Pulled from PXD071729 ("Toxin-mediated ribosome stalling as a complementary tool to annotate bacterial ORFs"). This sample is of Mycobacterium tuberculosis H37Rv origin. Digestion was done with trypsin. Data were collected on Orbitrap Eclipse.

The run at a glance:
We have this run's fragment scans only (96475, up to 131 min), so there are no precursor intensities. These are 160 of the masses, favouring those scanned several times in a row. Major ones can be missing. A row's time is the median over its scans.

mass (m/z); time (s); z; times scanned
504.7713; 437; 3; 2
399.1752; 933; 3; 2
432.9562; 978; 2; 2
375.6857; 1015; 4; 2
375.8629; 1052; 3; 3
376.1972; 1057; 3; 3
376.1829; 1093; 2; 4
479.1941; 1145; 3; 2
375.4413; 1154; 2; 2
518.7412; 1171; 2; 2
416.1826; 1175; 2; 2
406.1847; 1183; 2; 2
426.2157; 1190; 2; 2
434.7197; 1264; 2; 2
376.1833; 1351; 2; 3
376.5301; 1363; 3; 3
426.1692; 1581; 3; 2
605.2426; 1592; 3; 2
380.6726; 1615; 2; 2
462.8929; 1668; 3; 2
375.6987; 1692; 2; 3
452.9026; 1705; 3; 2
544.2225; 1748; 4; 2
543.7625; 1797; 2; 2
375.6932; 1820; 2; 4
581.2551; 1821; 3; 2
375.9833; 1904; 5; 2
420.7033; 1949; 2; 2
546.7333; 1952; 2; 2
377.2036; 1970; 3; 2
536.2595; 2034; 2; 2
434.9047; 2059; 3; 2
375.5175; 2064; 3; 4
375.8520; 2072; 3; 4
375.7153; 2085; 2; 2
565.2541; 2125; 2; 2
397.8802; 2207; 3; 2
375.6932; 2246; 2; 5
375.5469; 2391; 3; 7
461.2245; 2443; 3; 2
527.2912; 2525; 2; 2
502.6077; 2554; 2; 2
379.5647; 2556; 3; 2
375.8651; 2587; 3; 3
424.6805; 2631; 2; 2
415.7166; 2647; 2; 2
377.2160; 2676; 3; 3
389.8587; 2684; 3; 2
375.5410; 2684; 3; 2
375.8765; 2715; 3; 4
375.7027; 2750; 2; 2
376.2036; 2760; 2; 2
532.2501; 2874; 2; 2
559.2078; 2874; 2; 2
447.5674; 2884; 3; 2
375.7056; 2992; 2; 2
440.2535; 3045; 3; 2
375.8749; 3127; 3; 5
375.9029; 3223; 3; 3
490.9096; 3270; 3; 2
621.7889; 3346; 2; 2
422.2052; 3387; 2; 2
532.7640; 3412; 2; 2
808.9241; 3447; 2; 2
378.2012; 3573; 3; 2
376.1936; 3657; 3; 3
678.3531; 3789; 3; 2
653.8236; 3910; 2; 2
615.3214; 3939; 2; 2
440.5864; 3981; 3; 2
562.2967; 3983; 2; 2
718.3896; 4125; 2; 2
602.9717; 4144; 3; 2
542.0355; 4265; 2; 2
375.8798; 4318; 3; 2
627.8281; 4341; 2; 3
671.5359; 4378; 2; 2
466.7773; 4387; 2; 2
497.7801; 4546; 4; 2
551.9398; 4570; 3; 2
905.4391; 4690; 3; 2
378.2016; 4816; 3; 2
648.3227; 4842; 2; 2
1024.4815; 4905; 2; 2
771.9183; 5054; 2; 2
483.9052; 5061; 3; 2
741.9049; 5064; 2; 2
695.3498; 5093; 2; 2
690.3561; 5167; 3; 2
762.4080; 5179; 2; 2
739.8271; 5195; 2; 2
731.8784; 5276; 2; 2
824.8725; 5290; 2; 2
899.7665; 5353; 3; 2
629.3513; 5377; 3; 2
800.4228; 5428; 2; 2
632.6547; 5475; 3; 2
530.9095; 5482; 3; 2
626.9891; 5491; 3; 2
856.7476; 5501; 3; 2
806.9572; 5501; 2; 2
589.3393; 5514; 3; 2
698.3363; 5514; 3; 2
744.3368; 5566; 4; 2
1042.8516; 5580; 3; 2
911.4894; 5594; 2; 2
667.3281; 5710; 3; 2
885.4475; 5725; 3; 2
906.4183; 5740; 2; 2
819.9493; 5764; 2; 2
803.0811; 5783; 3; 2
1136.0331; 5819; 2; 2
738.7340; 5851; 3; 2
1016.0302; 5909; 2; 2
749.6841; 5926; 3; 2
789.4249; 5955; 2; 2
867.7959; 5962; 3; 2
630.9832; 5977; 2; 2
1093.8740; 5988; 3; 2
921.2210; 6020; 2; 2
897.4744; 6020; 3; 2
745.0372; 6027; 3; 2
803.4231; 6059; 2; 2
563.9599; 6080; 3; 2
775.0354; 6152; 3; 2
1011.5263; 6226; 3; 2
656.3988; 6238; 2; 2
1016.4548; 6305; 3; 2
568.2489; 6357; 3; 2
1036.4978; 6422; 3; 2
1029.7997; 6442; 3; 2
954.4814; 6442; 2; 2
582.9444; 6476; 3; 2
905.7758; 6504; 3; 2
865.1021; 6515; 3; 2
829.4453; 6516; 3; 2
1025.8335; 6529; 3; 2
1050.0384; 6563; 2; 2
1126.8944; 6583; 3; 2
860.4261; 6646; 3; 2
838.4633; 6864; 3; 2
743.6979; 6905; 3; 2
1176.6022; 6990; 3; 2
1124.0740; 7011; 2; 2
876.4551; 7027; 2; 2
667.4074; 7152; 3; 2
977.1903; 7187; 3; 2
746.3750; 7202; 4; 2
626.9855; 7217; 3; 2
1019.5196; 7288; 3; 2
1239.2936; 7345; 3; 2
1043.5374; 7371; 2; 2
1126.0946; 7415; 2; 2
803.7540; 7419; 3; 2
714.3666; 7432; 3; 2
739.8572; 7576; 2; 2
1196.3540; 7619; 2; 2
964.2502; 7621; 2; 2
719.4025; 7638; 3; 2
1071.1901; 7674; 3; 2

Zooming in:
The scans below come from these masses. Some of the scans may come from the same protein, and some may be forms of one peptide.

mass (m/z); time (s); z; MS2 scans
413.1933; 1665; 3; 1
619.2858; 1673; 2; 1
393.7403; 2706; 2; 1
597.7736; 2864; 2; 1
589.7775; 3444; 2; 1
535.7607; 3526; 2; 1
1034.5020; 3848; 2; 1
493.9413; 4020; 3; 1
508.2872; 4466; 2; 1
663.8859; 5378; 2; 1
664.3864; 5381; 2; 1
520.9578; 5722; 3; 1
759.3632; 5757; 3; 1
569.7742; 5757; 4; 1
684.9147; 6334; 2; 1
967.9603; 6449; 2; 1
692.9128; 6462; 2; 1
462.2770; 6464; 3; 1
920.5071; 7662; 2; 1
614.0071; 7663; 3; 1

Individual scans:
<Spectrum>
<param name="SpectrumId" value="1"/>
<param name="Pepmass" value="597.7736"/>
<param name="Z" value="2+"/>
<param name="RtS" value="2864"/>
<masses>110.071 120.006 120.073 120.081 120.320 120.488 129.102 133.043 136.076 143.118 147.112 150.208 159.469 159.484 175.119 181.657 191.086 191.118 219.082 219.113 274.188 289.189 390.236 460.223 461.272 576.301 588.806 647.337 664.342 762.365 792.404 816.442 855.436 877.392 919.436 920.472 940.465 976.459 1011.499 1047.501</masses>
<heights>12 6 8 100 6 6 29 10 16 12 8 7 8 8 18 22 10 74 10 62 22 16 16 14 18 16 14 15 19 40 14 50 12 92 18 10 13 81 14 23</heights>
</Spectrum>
Ions assigned: 175.119 y1 +R | 816.442 y7 | 976.459 y8 +C[+57.0215] | 1047.501 y9 +A | 219.082 b2 +M[+15.9949]A | 191.086 a2 | 133.043 imm(C(cam)) | 136.076 imm(Y)
Candidates:
* M[+15.9949]AC[+57.0215]PYLNPGR | 90%
Protein: Probable DNA polymerase III (Epsilon subunit) DnaQ (dnaQ, O69678)

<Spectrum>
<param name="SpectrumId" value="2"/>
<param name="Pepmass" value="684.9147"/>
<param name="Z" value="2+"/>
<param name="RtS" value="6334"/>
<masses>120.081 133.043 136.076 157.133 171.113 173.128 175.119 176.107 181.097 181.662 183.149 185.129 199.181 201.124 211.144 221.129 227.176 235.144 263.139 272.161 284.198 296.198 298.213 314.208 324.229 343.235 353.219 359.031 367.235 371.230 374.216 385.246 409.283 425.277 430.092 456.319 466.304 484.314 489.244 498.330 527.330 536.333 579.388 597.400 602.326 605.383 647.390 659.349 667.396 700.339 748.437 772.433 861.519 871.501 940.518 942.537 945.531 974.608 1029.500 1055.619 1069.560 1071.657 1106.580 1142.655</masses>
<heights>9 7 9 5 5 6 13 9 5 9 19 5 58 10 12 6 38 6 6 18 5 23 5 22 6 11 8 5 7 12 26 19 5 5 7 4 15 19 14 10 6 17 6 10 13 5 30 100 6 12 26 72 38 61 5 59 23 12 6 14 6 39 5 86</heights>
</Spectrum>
Ions assigned: 175.119 y1 +R | 374.216 y4 +AAG | 489.244 y5 +D | 602.326 y6 +L | 659.349 y7 +G | 772.433 y8 +L | 871.501 y9 +V | 942.537 y10 +A | 1055.619 y11 +L | 1142.655 y12 +S | 227.176 b2 +II | 314.208 b3 +S | 498.330 b5 +LA | 597.400 b6 +V | 296.198 b3-H2O | 409.283 b4-H2O | 579.388 b6-H2O | 199.181 a2 | 157.133 internal-LA-CO | 171.113 internal-AV | 173.128 internal-IS-CO | 185.129 internal-LA | 201.124 internal-IS | 272.161 internal-SLA | 284.198 internal-LAV | 371.230 internal-SLAV | 385.246 internal-ISLA
Candidates:
* IISLAVLGLDAAGR | 99%
Protein: Probable DNA polymerase III (Epsilon subunit) DnaQ (dnaQ, O69678)
Apparently also in the isolation window: LLAPILTPVIYR (2+), giving 298.213 b3 | 647.390 y5 | 748.437 y6 | 861.519 y7 | 974.608 y8 | 1071.657 y9

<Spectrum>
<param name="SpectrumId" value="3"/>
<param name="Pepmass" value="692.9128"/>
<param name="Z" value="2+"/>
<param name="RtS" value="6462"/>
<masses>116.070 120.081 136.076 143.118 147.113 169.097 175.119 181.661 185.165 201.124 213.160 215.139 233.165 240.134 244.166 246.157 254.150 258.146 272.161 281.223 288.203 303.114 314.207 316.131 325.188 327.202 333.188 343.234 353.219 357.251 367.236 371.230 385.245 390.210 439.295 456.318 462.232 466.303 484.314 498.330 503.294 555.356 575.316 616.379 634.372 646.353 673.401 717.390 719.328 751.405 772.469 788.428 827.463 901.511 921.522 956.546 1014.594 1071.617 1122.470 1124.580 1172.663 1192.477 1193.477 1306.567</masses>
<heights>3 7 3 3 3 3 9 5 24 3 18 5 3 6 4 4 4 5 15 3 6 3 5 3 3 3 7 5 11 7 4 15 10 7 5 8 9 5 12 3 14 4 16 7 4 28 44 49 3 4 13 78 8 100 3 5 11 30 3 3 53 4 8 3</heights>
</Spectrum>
Ions assigned: 175.119 y1 +R | 246.157 y2 +A | 333.188 y3 +S | 462.232 y4 +E | 575.316 y5 +L | 646.353 y6 +A | 717.390 y7 +A | 788.428 y8 +A | 901.511 y9 +L | 1014.594 y10 +I | 1071.617 y11 +G | 1172.663 y12 +T | 213.160 b2 +VL | 314.207 b3 +T | 371.230 b4 +G | 484.314 b5 +I | 634.372 y13-H2O^2 | 353.219 b4-H2O | 466.303 b5-H2O | 185.165 a2 | 343.234 a4 | 456.318 a5 | 215.139 internal-LT | 254.150 internal-LTG-H2O | 272.161 internal-LTG | 327.202 internal-LAAA | 385.245 internal-LTGI
Candidates:
* VLTGILAAALESAR | 99%
Protein: Probable DNA polymerase III (Epsilon subunit) DnaQ (dnaQ, O69678)

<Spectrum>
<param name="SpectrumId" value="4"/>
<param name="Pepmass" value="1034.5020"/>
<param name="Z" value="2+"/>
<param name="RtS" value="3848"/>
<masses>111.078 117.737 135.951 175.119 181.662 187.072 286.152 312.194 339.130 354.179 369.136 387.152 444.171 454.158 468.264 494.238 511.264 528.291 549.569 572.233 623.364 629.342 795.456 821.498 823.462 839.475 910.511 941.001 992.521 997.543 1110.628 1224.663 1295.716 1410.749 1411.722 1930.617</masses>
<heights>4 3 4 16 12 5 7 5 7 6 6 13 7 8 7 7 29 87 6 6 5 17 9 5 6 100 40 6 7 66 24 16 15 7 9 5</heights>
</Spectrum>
Ions assigned: 175.119 y1 +R | 528.291 y4 +PQQ | 629.342 y5 +T | 839.475 y7 +PL | 910.511 y8 +A | 997.543 y9 +S | 1110.628 y10 +L | 1224.663 y11 +N | 1295.716 y12 +A | 1410.749 y13 +D | 387.152 b4 | 286.152 y2-NH3 | 511.264 y4-NH3 | 369.136 b4-H2O | 187.072 internal-DA | 312.194 internal-PLT | 354.179 internal-PQQ | 572.233 internal-PSSDAN
Candidates:
* VDDGPSSDANLSAPLTPQQR | 99%
Protein: Chromosomal replication initiator protein DnaA (dnaA, P9WNW3)

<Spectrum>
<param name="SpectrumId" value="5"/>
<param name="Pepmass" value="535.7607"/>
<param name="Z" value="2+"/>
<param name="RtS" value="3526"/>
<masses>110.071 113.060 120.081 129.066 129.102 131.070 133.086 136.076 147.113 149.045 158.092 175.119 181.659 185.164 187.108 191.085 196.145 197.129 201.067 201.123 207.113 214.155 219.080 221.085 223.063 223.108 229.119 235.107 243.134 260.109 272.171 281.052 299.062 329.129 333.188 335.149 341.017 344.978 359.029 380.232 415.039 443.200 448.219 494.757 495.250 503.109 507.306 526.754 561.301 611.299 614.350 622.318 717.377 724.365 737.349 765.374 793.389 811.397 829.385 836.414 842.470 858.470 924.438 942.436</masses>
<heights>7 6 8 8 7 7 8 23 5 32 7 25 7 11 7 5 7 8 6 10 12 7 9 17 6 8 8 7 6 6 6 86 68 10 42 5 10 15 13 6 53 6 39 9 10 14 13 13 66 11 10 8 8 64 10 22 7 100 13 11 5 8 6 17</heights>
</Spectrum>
Ions assigned: 175.119 y1 +R | 335.149 y2 +C[+57.0215] | 611.299 y4 +YL | 829.385 y6 +AM[+15.9949] | 942.436 y7 +I | 158.092 y1-NH3 | 765.374 y6-CH4SO | 443.200 b4-NH3 | 214.155 a2 | 526.754 p-H2O^2 | 136.076 imm(Y)
Candidates:
* QIAM[+15.9949]YLC[+57.0215]R | 90%
Protein: Chromosomal replication initiator protein DnaA (dnaA, P9WNW3)
Apparently also in the isolation window: GAMSYLDASR (2+), giving 129.066 b2 | 260.109 b3 | 333.188 y3 | 448.219 y4 | 561.301 y5 | 724.365 y6 | 811.397 y7

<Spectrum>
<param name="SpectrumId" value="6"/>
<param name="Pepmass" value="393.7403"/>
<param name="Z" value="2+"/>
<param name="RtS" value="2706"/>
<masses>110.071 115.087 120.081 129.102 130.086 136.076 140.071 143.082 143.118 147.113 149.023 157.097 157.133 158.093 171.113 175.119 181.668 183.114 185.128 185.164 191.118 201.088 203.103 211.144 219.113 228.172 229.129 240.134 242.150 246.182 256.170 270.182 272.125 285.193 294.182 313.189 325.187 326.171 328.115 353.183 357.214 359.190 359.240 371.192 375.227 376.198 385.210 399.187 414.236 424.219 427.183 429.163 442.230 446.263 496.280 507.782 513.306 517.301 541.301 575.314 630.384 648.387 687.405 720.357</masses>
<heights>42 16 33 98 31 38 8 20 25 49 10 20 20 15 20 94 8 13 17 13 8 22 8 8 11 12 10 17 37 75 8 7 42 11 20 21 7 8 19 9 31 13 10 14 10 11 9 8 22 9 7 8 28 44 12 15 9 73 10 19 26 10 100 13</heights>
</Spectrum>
Ions assigned: 147.113 y1 +K | 246.182 y2 +V | 375.227 y3 +E | 446.263 y4 +A | 517.301 y5 +A | 630.384 y6 +L | 687.405 y7 +G | 157.097 b2 +VG | 270.182 b3 +L | 541.301 b6 +AAE | 130.086 y1-NH3 | 228.172 y2-H2O | 357.214 y3-H2O | 129.102 a2 | 513.306 a6 | 242.150 internal-GLA | 272.125 internal-AAE | 313.189 internal-GLAA | 371.192 internal-AAEV | 385.210 internal-LAAE
Candidates:
* VGLAAEVK | 99%
Protein: Probable DNA polymerase III (Epsilon subunit) DnaQ (dnaQ, O69678)

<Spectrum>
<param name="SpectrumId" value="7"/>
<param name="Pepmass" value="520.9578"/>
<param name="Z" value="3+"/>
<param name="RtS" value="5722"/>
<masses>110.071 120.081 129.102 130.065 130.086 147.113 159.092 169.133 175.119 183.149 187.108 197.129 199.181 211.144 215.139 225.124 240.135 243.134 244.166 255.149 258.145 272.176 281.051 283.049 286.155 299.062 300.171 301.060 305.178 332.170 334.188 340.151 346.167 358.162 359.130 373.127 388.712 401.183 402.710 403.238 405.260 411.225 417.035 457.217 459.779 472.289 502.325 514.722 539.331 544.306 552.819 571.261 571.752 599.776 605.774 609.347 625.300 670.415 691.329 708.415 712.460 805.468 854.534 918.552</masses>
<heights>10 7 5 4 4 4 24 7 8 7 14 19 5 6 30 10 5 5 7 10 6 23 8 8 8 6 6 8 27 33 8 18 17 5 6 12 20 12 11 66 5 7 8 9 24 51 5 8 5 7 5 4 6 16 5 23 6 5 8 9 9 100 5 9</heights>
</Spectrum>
Ions assigned: 175.119 y1 +R | 472.289 y4 +PVT | 609.347 y5 +H | 305.178 y5^2 | 708.415 y6 +V | 805.468 y7 +P | 403.238 y7^2 | 918.552 y8 +L | 459.779 y8^2 | 552.819 y9^2 +W | 243.134 b2 +EL | 358.162 b3 +D | 544.306 y9-NH3^2 | 225.124 b2-H2O | 340.151 b3-H2O | 625.300 b5-H2O | 215.139 a2 | 169.133 internal-PV-CO | 183.149 internal-LP-CO | 197.129 internal-PV | 211.144 internal-LP | 272.176 internal-WL-CO | 286.155 internal-VW | 300.171 internal-WL | 334.188 internal-PVH | 401.183 internal-DVW | 110.071 imm(H) | 159.092 imm(W)
Candidates:
* ELDVWLPVHPVTR | 99%
Protein: Probable DNA polymerase III (Epsilon subunit) DnaQ (dnaQ, O69678)

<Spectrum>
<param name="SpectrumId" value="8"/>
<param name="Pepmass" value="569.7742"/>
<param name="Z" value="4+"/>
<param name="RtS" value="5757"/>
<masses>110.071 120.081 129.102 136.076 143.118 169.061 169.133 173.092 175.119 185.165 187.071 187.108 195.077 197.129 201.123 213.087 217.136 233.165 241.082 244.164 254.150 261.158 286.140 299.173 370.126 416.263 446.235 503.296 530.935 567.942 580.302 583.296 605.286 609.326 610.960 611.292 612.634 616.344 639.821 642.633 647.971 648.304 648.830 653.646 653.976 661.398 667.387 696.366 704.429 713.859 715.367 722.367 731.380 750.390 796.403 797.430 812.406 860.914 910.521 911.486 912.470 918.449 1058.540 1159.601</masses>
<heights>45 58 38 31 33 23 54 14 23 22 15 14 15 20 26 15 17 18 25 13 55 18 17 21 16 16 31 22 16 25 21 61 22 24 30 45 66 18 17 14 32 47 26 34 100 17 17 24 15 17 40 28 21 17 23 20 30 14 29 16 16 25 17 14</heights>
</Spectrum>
Ions assigned: 261.158 y2 +NK | 446.235 y4 +NA | 583.296 y5 +H | 696.366 y6 +L | 797.430 y7 +T | 911.486 y8 +N | 1058.540 y9 +F | 1159.601 y10 +T | 580.302 y10^2 | 648.830 y11^2 +H | 722.367 y12^2 +F | 530.935 y13^3 +F | 187.071 b2 +EG | 610.960 b15^3 | 129.102 y1-H2O | 639.821 y11-H2O^2 | 713.859 y12-NH3^2 | 169.061 b2-H2O | 299.173 internal-GIQ | 110.071 imm(H) | 120.081 imm(F) | 611.292 b15^3+i
Candidates:
* EGIQEEFFHTFNTLHNANK | 99%
Protein: Chromosomal replication initiator protein DnaA (dnaA, P9WNW3)

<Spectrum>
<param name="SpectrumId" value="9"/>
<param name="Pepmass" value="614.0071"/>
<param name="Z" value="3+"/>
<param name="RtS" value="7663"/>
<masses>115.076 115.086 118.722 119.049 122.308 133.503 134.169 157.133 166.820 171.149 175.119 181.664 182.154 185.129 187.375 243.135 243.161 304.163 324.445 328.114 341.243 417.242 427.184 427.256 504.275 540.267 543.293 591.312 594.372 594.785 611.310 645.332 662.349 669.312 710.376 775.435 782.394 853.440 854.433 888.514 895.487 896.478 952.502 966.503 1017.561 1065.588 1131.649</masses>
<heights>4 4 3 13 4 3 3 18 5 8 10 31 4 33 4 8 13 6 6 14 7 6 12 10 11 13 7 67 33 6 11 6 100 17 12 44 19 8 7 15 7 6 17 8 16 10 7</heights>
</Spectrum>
Ions assigned: 175.119 y1 +R | 304.163 y2 +E | 417.242 y3 +I | 504.275 y4 +S | 591.312 y5 +S | 662.349 y6 +A | 775.435 y7 +I | 888.514 y8 +L | 1017.561 y9 +E | 185.129 b2 +LA | 611.310 b6 | 710.376 b7 +V | 952.502 b9 +LE | 1065.588 b10 +L | 645.332 y6-NH3 | 157.133 a2 | 243.135 internal-LE | 328.114 internal-PDD | 427.184 internal-VPDD | 427.256 internal-ELIA | 540.267 internal-PDDVL | 669.312 internal-PDDVLE
Candidates:
* LAVPDDVLELIASSIER | 99%
Protein: Chromosomal replication initiator protein DnaA (dnaA, P9WNW3)

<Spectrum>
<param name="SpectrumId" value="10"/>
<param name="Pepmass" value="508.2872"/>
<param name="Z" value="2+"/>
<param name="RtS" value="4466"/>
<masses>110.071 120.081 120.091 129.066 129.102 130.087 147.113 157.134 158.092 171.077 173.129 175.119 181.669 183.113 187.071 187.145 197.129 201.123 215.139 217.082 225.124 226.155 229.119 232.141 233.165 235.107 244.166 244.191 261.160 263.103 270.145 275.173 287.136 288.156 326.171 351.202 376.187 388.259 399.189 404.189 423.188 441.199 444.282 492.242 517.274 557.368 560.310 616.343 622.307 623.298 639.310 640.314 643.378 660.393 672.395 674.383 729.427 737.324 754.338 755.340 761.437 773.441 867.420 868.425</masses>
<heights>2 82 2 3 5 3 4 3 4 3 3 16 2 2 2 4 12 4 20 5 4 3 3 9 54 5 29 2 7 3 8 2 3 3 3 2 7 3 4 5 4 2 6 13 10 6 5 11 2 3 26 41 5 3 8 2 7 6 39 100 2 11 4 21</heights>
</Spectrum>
Ions assigned: 147.113 y1 +K | 244.166 y2 +P | 444.282 y4 +SL | 557.368 y5 +L | 672.395 y6 +D | 773.441 y7 +T | 129.102 y1-H2O | 130.087 y1-NH3 | 226.155 y2-H2O | 225.124 b2-H2O | 326.171 b3-H2O | 441.199 b4-H2O | 215.139 a2
Candidates:
* ELTDLSLPK | 90%
Protein: Chromosomal replication initiator protein DnaA (dnaA, P9WNW3)
Apparently also in the isolation window: FLDFSTER (2+), giving 175.119 y1 | 261.160 b2 | 376.187 b3 | 492.242 y4 | 639.310 y5 | 754.338 y6 | 867.420 y7

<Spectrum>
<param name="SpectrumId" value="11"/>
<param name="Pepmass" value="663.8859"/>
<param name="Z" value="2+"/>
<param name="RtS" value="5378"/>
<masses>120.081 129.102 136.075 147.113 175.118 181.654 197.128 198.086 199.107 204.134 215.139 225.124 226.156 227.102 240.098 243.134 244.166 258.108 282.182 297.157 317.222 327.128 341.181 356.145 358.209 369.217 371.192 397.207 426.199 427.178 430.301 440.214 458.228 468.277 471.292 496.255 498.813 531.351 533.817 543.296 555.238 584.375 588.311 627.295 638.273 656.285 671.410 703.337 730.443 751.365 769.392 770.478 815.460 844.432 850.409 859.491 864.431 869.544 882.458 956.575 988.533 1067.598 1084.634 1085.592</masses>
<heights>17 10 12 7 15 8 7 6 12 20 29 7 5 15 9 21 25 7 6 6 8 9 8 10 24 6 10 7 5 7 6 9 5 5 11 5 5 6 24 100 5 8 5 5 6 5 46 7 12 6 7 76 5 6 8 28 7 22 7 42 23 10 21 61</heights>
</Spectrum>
Ions assigned: 147.113 y1 +K | 244.166 y2 +P | 358.209 y3 +N | 471.292 y4 +L | 584.375 y5 +L | 671.410 y6 +S | 770.478 y7 +V | 869.544 y8 +V | 956.575 y9 +S | 1084.634 y10 +Q | 243.134 b2 +LE | 371.192 b3 +Q | 458.228 b4 +S | 129.102 y1-H2O | 226.156 y2-H2O | 341.181 y3-NH3 | 533.817 y10-H2O^2 | 225.124 b2-H2O | 440.214 b4-H2O | 215.139 a2 | 240.098 internal-EQ-H2O | 258.108 internal-EQ
Candidates:
* LEQSVVSLLNPK | 99%
Protein: Probable DNA polymerase III (Epsilon subunit) DnaQ (dnaQ, O69678)

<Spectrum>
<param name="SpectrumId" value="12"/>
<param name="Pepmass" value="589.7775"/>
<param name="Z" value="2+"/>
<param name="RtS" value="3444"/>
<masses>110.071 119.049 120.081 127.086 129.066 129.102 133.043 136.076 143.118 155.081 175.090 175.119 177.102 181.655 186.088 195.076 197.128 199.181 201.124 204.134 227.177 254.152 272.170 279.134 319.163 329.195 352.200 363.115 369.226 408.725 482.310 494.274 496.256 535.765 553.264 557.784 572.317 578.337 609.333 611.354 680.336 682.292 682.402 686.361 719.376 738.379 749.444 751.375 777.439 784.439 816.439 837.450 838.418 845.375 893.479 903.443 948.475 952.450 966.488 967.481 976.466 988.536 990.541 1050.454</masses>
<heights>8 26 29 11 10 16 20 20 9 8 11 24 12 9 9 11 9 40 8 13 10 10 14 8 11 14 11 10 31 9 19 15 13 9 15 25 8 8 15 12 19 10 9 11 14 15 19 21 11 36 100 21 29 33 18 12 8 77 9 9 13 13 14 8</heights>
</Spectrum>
Against scan 1, the neutral mass is about 15.99 Da lighter. The peaks in common include scan 1's y1, y7 and y8.
Ions assigned: 175.119 y1 +R | 329.195 y3 +PG | 719.376 y6 +YLN | 816.439 y7 +P | 408.725 y7^2 | 976.466 y8 +C[+57.0215] | 363.115 b3 +MAC[+57.0215] | 175.090 a2 | 133.043 imm(C(cam)) | 136.076 imm(Y)
Candidates:
* MAC[+57.0215]PYLNPGR | 99%
Protein: Probable DNA polymerase III (Epsilon subunit) DnaQ (dnaQ, O69678)
Apparently also in the isolation window: GAAPGRPVAPGGPAELPPR (3+), giving 129.066 b2 | 272.170 y2 | 369.226 y3 | 482.310 y4 | 611.354 y5 | 777.439 b9 | 893.479 y9 | 988.536 b12 | 990.541 y10

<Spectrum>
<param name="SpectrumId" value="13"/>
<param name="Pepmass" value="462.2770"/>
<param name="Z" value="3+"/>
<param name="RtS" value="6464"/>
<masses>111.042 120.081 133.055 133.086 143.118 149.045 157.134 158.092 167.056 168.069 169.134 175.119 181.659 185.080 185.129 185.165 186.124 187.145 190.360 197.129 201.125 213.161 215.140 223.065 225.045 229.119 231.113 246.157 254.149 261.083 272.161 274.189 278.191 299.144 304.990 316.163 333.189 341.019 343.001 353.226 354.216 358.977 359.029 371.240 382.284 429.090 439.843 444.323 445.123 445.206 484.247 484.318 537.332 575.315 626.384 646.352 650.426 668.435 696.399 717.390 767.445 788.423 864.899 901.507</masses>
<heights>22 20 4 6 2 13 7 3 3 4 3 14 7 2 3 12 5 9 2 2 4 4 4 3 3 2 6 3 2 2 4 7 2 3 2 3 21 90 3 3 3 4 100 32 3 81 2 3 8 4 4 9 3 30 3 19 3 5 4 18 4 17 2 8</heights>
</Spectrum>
The same neutral mass as scan 3, in a different charge state and at about the same time. Recurring here: that scan's y1, y2, y3, y5, y6, y7, y8 and y9.
Ions assigned: 175.119 y1 +R | 246.157 y2 +A | 333.189 y3 +S | 575.315 y5 +LE | 646.352 y6 +A | 717.390 y7 +A | 788.423 y8 +A | 901.507 y9 +L | 213.161 b2 +VL | 484.318 b5 +TGI | 668.435 b7 +LA | 158.092 y1-NH3 | 316.163 y3-NH3 | 445.206 y4-NH3 | 650.426 b7-H2O | 185.165 a2 | 254.149 internal-LTG-H2O | 272.161 internal-LTG
Candidates:
* VLTGILAAALESAR | 99%
Protein: Probable DNA polymerase III (Epsilon subunit) DnaQ (dnaQ, O69678)

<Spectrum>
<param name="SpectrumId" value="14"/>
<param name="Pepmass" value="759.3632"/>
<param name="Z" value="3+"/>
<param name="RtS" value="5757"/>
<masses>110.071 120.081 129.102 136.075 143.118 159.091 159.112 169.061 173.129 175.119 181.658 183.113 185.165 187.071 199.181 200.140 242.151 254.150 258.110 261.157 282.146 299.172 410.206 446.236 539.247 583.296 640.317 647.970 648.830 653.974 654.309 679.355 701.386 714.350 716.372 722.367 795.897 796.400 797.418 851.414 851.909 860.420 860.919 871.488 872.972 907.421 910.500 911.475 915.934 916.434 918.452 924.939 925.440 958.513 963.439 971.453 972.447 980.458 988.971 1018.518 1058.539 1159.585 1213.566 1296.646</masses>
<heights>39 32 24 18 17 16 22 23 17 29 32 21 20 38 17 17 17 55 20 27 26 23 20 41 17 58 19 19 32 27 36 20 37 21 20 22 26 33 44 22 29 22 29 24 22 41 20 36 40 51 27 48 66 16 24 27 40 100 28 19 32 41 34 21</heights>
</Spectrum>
Same neutral mass as scan 8, in a different charge state and at about the same time. The peaks in common include scan 8's y4, y5, y7, y8, y9, y10, y11^2 and y12^2.
Ions assigned: 261.157 y2 +NK | 446.236 y4 +NA | 583.296 y5 +H | 797.418 y7 +TL | 911.475 y8 +N | 1058.539 y9 +F | 1159.585 y10 +T | 1296.646 y11 +H | 648.830 y11^2 | 722.367 y12^2 +F | 795.897 y13^2 +F | 860.420 y14^2 +E | 924.939 y15^2 +E | 988.971 y16^2 +Q | 187.071 b2 +EG | 915.934 b15^2 | 129.102 y1-H2O | 679.355 y6-NH3 | 640.317 y11-NH3^2 | 851.414 y14-H2O^2 | 851.909 y14-NH3^2 | 916.434 y15-NH3^2 | 980.458 y16-NH3^2 | 169.061 b2-H2O | 282.146 b3-H2O | 410.206 b4-H2O | 539.247 b5-H2O | 907.421 b15-NH3^2 | 242.151 internal-IQ | 258.110 internal-QE | 299.172 internal-GIQ | 110.071 imm(H) | 120.081 imm(F) | 796.400 y13^2+i | 860.919 y14^2+i | 925.440 y15^2+i
Candidates:
* EGIQEEFFHTFNTLHNANK | 99%
Protein: Chromosomal replication initiator protein DnaA (dnaA, P9WNW3)

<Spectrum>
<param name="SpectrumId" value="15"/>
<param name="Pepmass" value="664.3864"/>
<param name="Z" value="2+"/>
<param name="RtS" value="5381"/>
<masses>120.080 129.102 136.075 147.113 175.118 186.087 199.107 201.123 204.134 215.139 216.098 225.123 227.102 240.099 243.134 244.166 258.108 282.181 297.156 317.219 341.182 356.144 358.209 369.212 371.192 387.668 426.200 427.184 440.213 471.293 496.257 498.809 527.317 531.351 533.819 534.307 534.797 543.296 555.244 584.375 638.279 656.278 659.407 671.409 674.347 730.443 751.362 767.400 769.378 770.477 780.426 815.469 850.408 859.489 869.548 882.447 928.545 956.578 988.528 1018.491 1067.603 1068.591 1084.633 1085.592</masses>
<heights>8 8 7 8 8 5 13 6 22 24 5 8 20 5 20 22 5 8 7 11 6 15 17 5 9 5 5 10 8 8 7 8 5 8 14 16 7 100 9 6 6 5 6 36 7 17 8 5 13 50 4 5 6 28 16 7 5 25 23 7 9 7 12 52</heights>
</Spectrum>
Ions assigned: 147.113 y1 +K | 244.166 y2 +P | 358.209 y3 +N | 471.293 y4 +L | 584.375 y5 +L | 671.409 y6 +S | 770.477 y7 +V | 869.548 y8 +V | 956.578 y9 +S | 1084.633 y10 +Q | 243.134 b2 +LE | 371.192 b3 +Q | 129.102 y1-H2O | 341.182 y3-NH3 | 1067.603 y10-NH3 | 533.819 y10-H2O^2 | 534.307 y10-NH3^2 | 225.123 b2-H2O | 440.213 b4-H2O | 215.139 a2
Candidates:
* LEQSVVSLLNPK selected as M+1 | 99%
Protein: Probable DNA polymerase III (Epsilon subunit) DnaQ (dnaQ, O69678)

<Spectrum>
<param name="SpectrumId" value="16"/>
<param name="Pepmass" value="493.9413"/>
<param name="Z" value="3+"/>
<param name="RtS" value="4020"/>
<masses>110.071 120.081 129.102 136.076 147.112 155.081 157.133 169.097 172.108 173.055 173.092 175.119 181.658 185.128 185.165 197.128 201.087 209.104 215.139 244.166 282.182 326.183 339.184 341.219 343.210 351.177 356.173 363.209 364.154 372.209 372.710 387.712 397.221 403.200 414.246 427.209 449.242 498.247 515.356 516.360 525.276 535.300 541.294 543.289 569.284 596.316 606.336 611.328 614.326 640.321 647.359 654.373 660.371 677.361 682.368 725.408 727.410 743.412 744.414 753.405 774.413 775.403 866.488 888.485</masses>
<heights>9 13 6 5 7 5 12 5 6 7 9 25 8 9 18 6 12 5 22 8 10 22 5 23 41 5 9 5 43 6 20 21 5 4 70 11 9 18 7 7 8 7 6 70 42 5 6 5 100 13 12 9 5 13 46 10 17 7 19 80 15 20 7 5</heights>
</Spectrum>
Ions assigned: 175.119 y1 +R | 343.210 y3 +PA | 172.108 y3^2 | 414.246 y4 +A | 543.289 y5 +E | 614.326 y6 +A | 727.410 y7 +I | 356.173 b3 +FAH | 427.209 b4 +A | 498.247 b5 +A | 569.284 b6 +A | 682.368 b7 +L | 753.405 b8 +A | 866.488 b9 +I | 326.183 y3-NH3 | 397.221 y4-NH3 | 525.276 y5-H2O | 596.316 y6-H2O | 654.373 a7 | 725.408 a8 | 157.133 internal-AL-CO | 169.097 internal-AP | 173.092 internal-AE-CO | 185.128 internal-AL | 201.087 internal-AE | 209.104 internal-AH | 351.177 internal-AHAA | 110.071 imm(H) | 120.081 imm(F)
Candidates:
* FAHAAALAIAEAPAR | 99%
Protein: Chromosomal replication initiator protein DnaA (dnaA, P9WNW3)

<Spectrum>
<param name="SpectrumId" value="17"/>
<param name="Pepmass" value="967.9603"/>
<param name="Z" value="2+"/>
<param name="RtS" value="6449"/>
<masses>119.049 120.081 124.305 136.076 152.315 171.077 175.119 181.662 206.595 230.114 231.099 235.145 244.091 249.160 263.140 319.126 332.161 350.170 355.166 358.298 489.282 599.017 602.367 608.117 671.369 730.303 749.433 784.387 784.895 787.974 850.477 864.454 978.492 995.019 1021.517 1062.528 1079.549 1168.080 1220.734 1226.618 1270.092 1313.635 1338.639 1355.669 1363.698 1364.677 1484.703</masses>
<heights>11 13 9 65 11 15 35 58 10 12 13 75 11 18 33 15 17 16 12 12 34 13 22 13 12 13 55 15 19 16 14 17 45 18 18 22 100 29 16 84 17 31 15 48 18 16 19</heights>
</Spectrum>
Ions assigned: 175.119 y1 +R | 489.282 y4 +NSL | 602.367 y5 +I | 749.433 y6 +F | 864.454 y7 +D | 978.492 y8 +N | 1079.549 y9 +T | 1226.618 y10 +F | 1355.669 y11 +E | 1484.703 y12 +E | 263.140 b2 +YV | 350.170 b3 +S | 1062.528 y9-NH3 | 1338.639 y11-NH3 | 784.387 y13-H2O^2 | 332.161 b3-H2O | 235.145 a2 | 231.099 internal-TE | 120.081 imm(F) | 136.076 imm(Y) | 784.895 y13-H2O^2+i
Candidates:
* YVSTEEFTNDFINSLR | 99%
Protein: Chromosomal replication initiator protein DnaA (dnaA, P9WNW3)

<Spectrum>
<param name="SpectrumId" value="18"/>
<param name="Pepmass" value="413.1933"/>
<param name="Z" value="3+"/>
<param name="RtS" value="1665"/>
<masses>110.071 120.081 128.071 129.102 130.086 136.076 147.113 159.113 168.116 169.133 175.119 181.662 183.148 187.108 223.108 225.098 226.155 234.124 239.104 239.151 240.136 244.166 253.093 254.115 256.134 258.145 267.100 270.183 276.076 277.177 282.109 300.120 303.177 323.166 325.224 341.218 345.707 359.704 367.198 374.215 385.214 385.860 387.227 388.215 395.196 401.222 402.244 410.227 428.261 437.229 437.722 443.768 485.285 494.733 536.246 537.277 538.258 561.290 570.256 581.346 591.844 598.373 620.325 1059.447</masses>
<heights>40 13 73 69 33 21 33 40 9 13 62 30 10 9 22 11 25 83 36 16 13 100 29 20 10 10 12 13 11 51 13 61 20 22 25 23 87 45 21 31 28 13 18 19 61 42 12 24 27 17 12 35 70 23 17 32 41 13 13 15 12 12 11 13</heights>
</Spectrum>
Ions assigned: 175.119 y1 +R | 303.177 y2 +Q | 374.215 y3 +A | 537.277 y4 +Y | 253.093 b2 +DH | 536.246 b5-H2O | 225.098 a2 | 110.071 imm(H) | 136.076 imm(Y)
Candidates:
* DHTTVM[+15.9949]YAQR | 90%
Protein: Chromosomal replication initiator protein DnaA (dnaA, P9WNW3)

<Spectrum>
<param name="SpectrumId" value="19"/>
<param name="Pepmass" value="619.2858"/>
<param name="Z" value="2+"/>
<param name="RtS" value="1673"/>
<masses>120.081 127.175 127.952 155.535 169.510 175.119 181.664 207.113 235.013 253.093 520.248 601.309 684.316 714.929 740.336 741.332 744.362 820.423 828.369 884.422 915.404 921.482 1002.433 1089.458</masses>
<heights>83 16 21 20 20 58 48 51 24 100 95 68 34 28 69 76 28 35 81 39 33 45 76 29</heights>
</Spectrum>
Ions assigned: 175.119 y1 +R | 684.316 y5 | 884.422 y7 +TV | 253.093 b2 +DH | 520.248 y4-NH3 | 921.482 y8-CH4SO
Candidates:
* DHTTVM[+15.9949]YAQR | 90%
Protein: Chromosomal replication initiator protein DnaA (dnaA, P9WNW3)

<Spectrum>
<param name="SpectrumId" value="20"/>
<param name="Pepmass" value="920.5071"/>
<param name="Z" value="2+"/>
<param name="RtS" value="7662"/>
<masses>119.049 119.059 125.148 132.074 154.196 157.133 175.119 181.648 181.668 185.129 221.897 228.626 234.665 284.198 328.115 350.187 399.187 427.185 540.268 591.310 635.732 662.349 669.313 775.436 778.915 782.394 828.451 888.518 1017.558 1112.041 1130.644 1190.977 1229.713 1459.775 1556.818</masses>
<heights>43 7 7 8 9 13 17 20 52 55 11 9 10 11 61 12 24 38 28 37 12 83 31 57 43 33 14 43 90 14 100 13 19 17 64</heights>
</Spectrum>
The same neutral mass as scan 9, at another charge and at about the same time. Shared peaks include that scan's b2, y1, y5, y6, y7, y8 and y9.
Ions assigned: 175.119 y1 +R | 591.310 y5 | 662.349 y6 +A | 775.436 y7 +I | 888.518 y8 +L | 1017.558 y9 +E | 1130.644 y10 +L | 1229.713 y11 +V | 1459.775 y13 +DD | 1556.818 y14 +P | 778.915 y14^2 | 828.451 y15^2 +V | 185.129 b2 +LA | 284.198 b3 +V | 157.133 a2 | 328.115 internal-PDD | 427.185 internal-VPDD | 540.268 internal-PDDVL | 669.313 internal-PDDVLE
Candidates:
* LAVPDDVLELIASSIER | 99%
Protein: Chromosomal replication initiator protein DnaA (dnaA, P9WNW3)

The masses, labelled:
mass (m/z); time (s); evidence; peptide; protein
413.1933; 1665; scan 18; DHTTVM[+15.9949]YAQR; dnaA
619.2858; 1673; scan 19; DHTTVM[+15.9949]YAQR; dnaA
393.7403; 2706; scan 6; VGLAAEVK; dnaQ
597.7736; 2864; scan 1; M[+15.9949]AC[+57.0215]PYLNPGR; dnaQ
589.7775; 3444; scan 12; MAC[+57.0215]PYLNPGR; dnaQ
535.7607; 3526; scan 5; QIAM[+15.9949]YLC[+57.0215]R; dnaA
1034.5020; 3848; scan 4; VDDGPSSDANLSAPLTPQQR; dnaA
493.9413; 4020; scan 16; FAHAAALAIAEAPAR; dnaA
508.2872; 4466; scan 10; ELTDLSLPK; dnaA
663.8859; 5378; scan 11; LEQSVVSLLNPK; dnaQ
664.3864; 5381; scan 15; LEQSVVSLLNPK selected as M+1; dnaQ
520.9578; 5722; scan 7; ELDVWLPVHPVTR; dnaQ
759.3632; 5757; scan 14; EGIQEEFFHTFNTLHNANK; dnaA
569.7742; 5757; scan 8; EGIQEEFFHTFNTLHNANK; dnaA
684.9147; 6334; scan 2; IISLAVLGLDAAGR; dnaQ
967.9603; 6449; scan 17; YVSTEEFTNDFINSLR; dnaA
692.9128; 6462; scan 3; VLTGILAAALESAR; dnaQ
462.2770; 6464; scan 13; VLTGILAAALESAR; dnaQ
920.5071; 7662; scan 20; LAVPDDVLELIASSIER; dnaA
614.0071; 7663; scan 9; LAVPDDVLELIASSIER; dnaA

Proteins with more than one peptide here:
- Scans 1, 2, 3, 6, 7, 11, 12, 13 and 15: 6 peptides of Probable DNA polymerase III (Epsilon subunit) DnaQ (dnaQ, O69678). These scans cover residues 33-58, 166-192, 215-224 and 237-244 of its 329 residues.
- Scans 4, 5, 8, 9, 10, 14, 16, 17, 18, 19 and 20: 8 peptides of Chromosomal replication initiator protein DnaA (dnaA, P9WNW3). These scans cover residues 26-45, 185-199, 236-251, 280-298, 351-367, 445-461 and 469-478 of its 507 residues.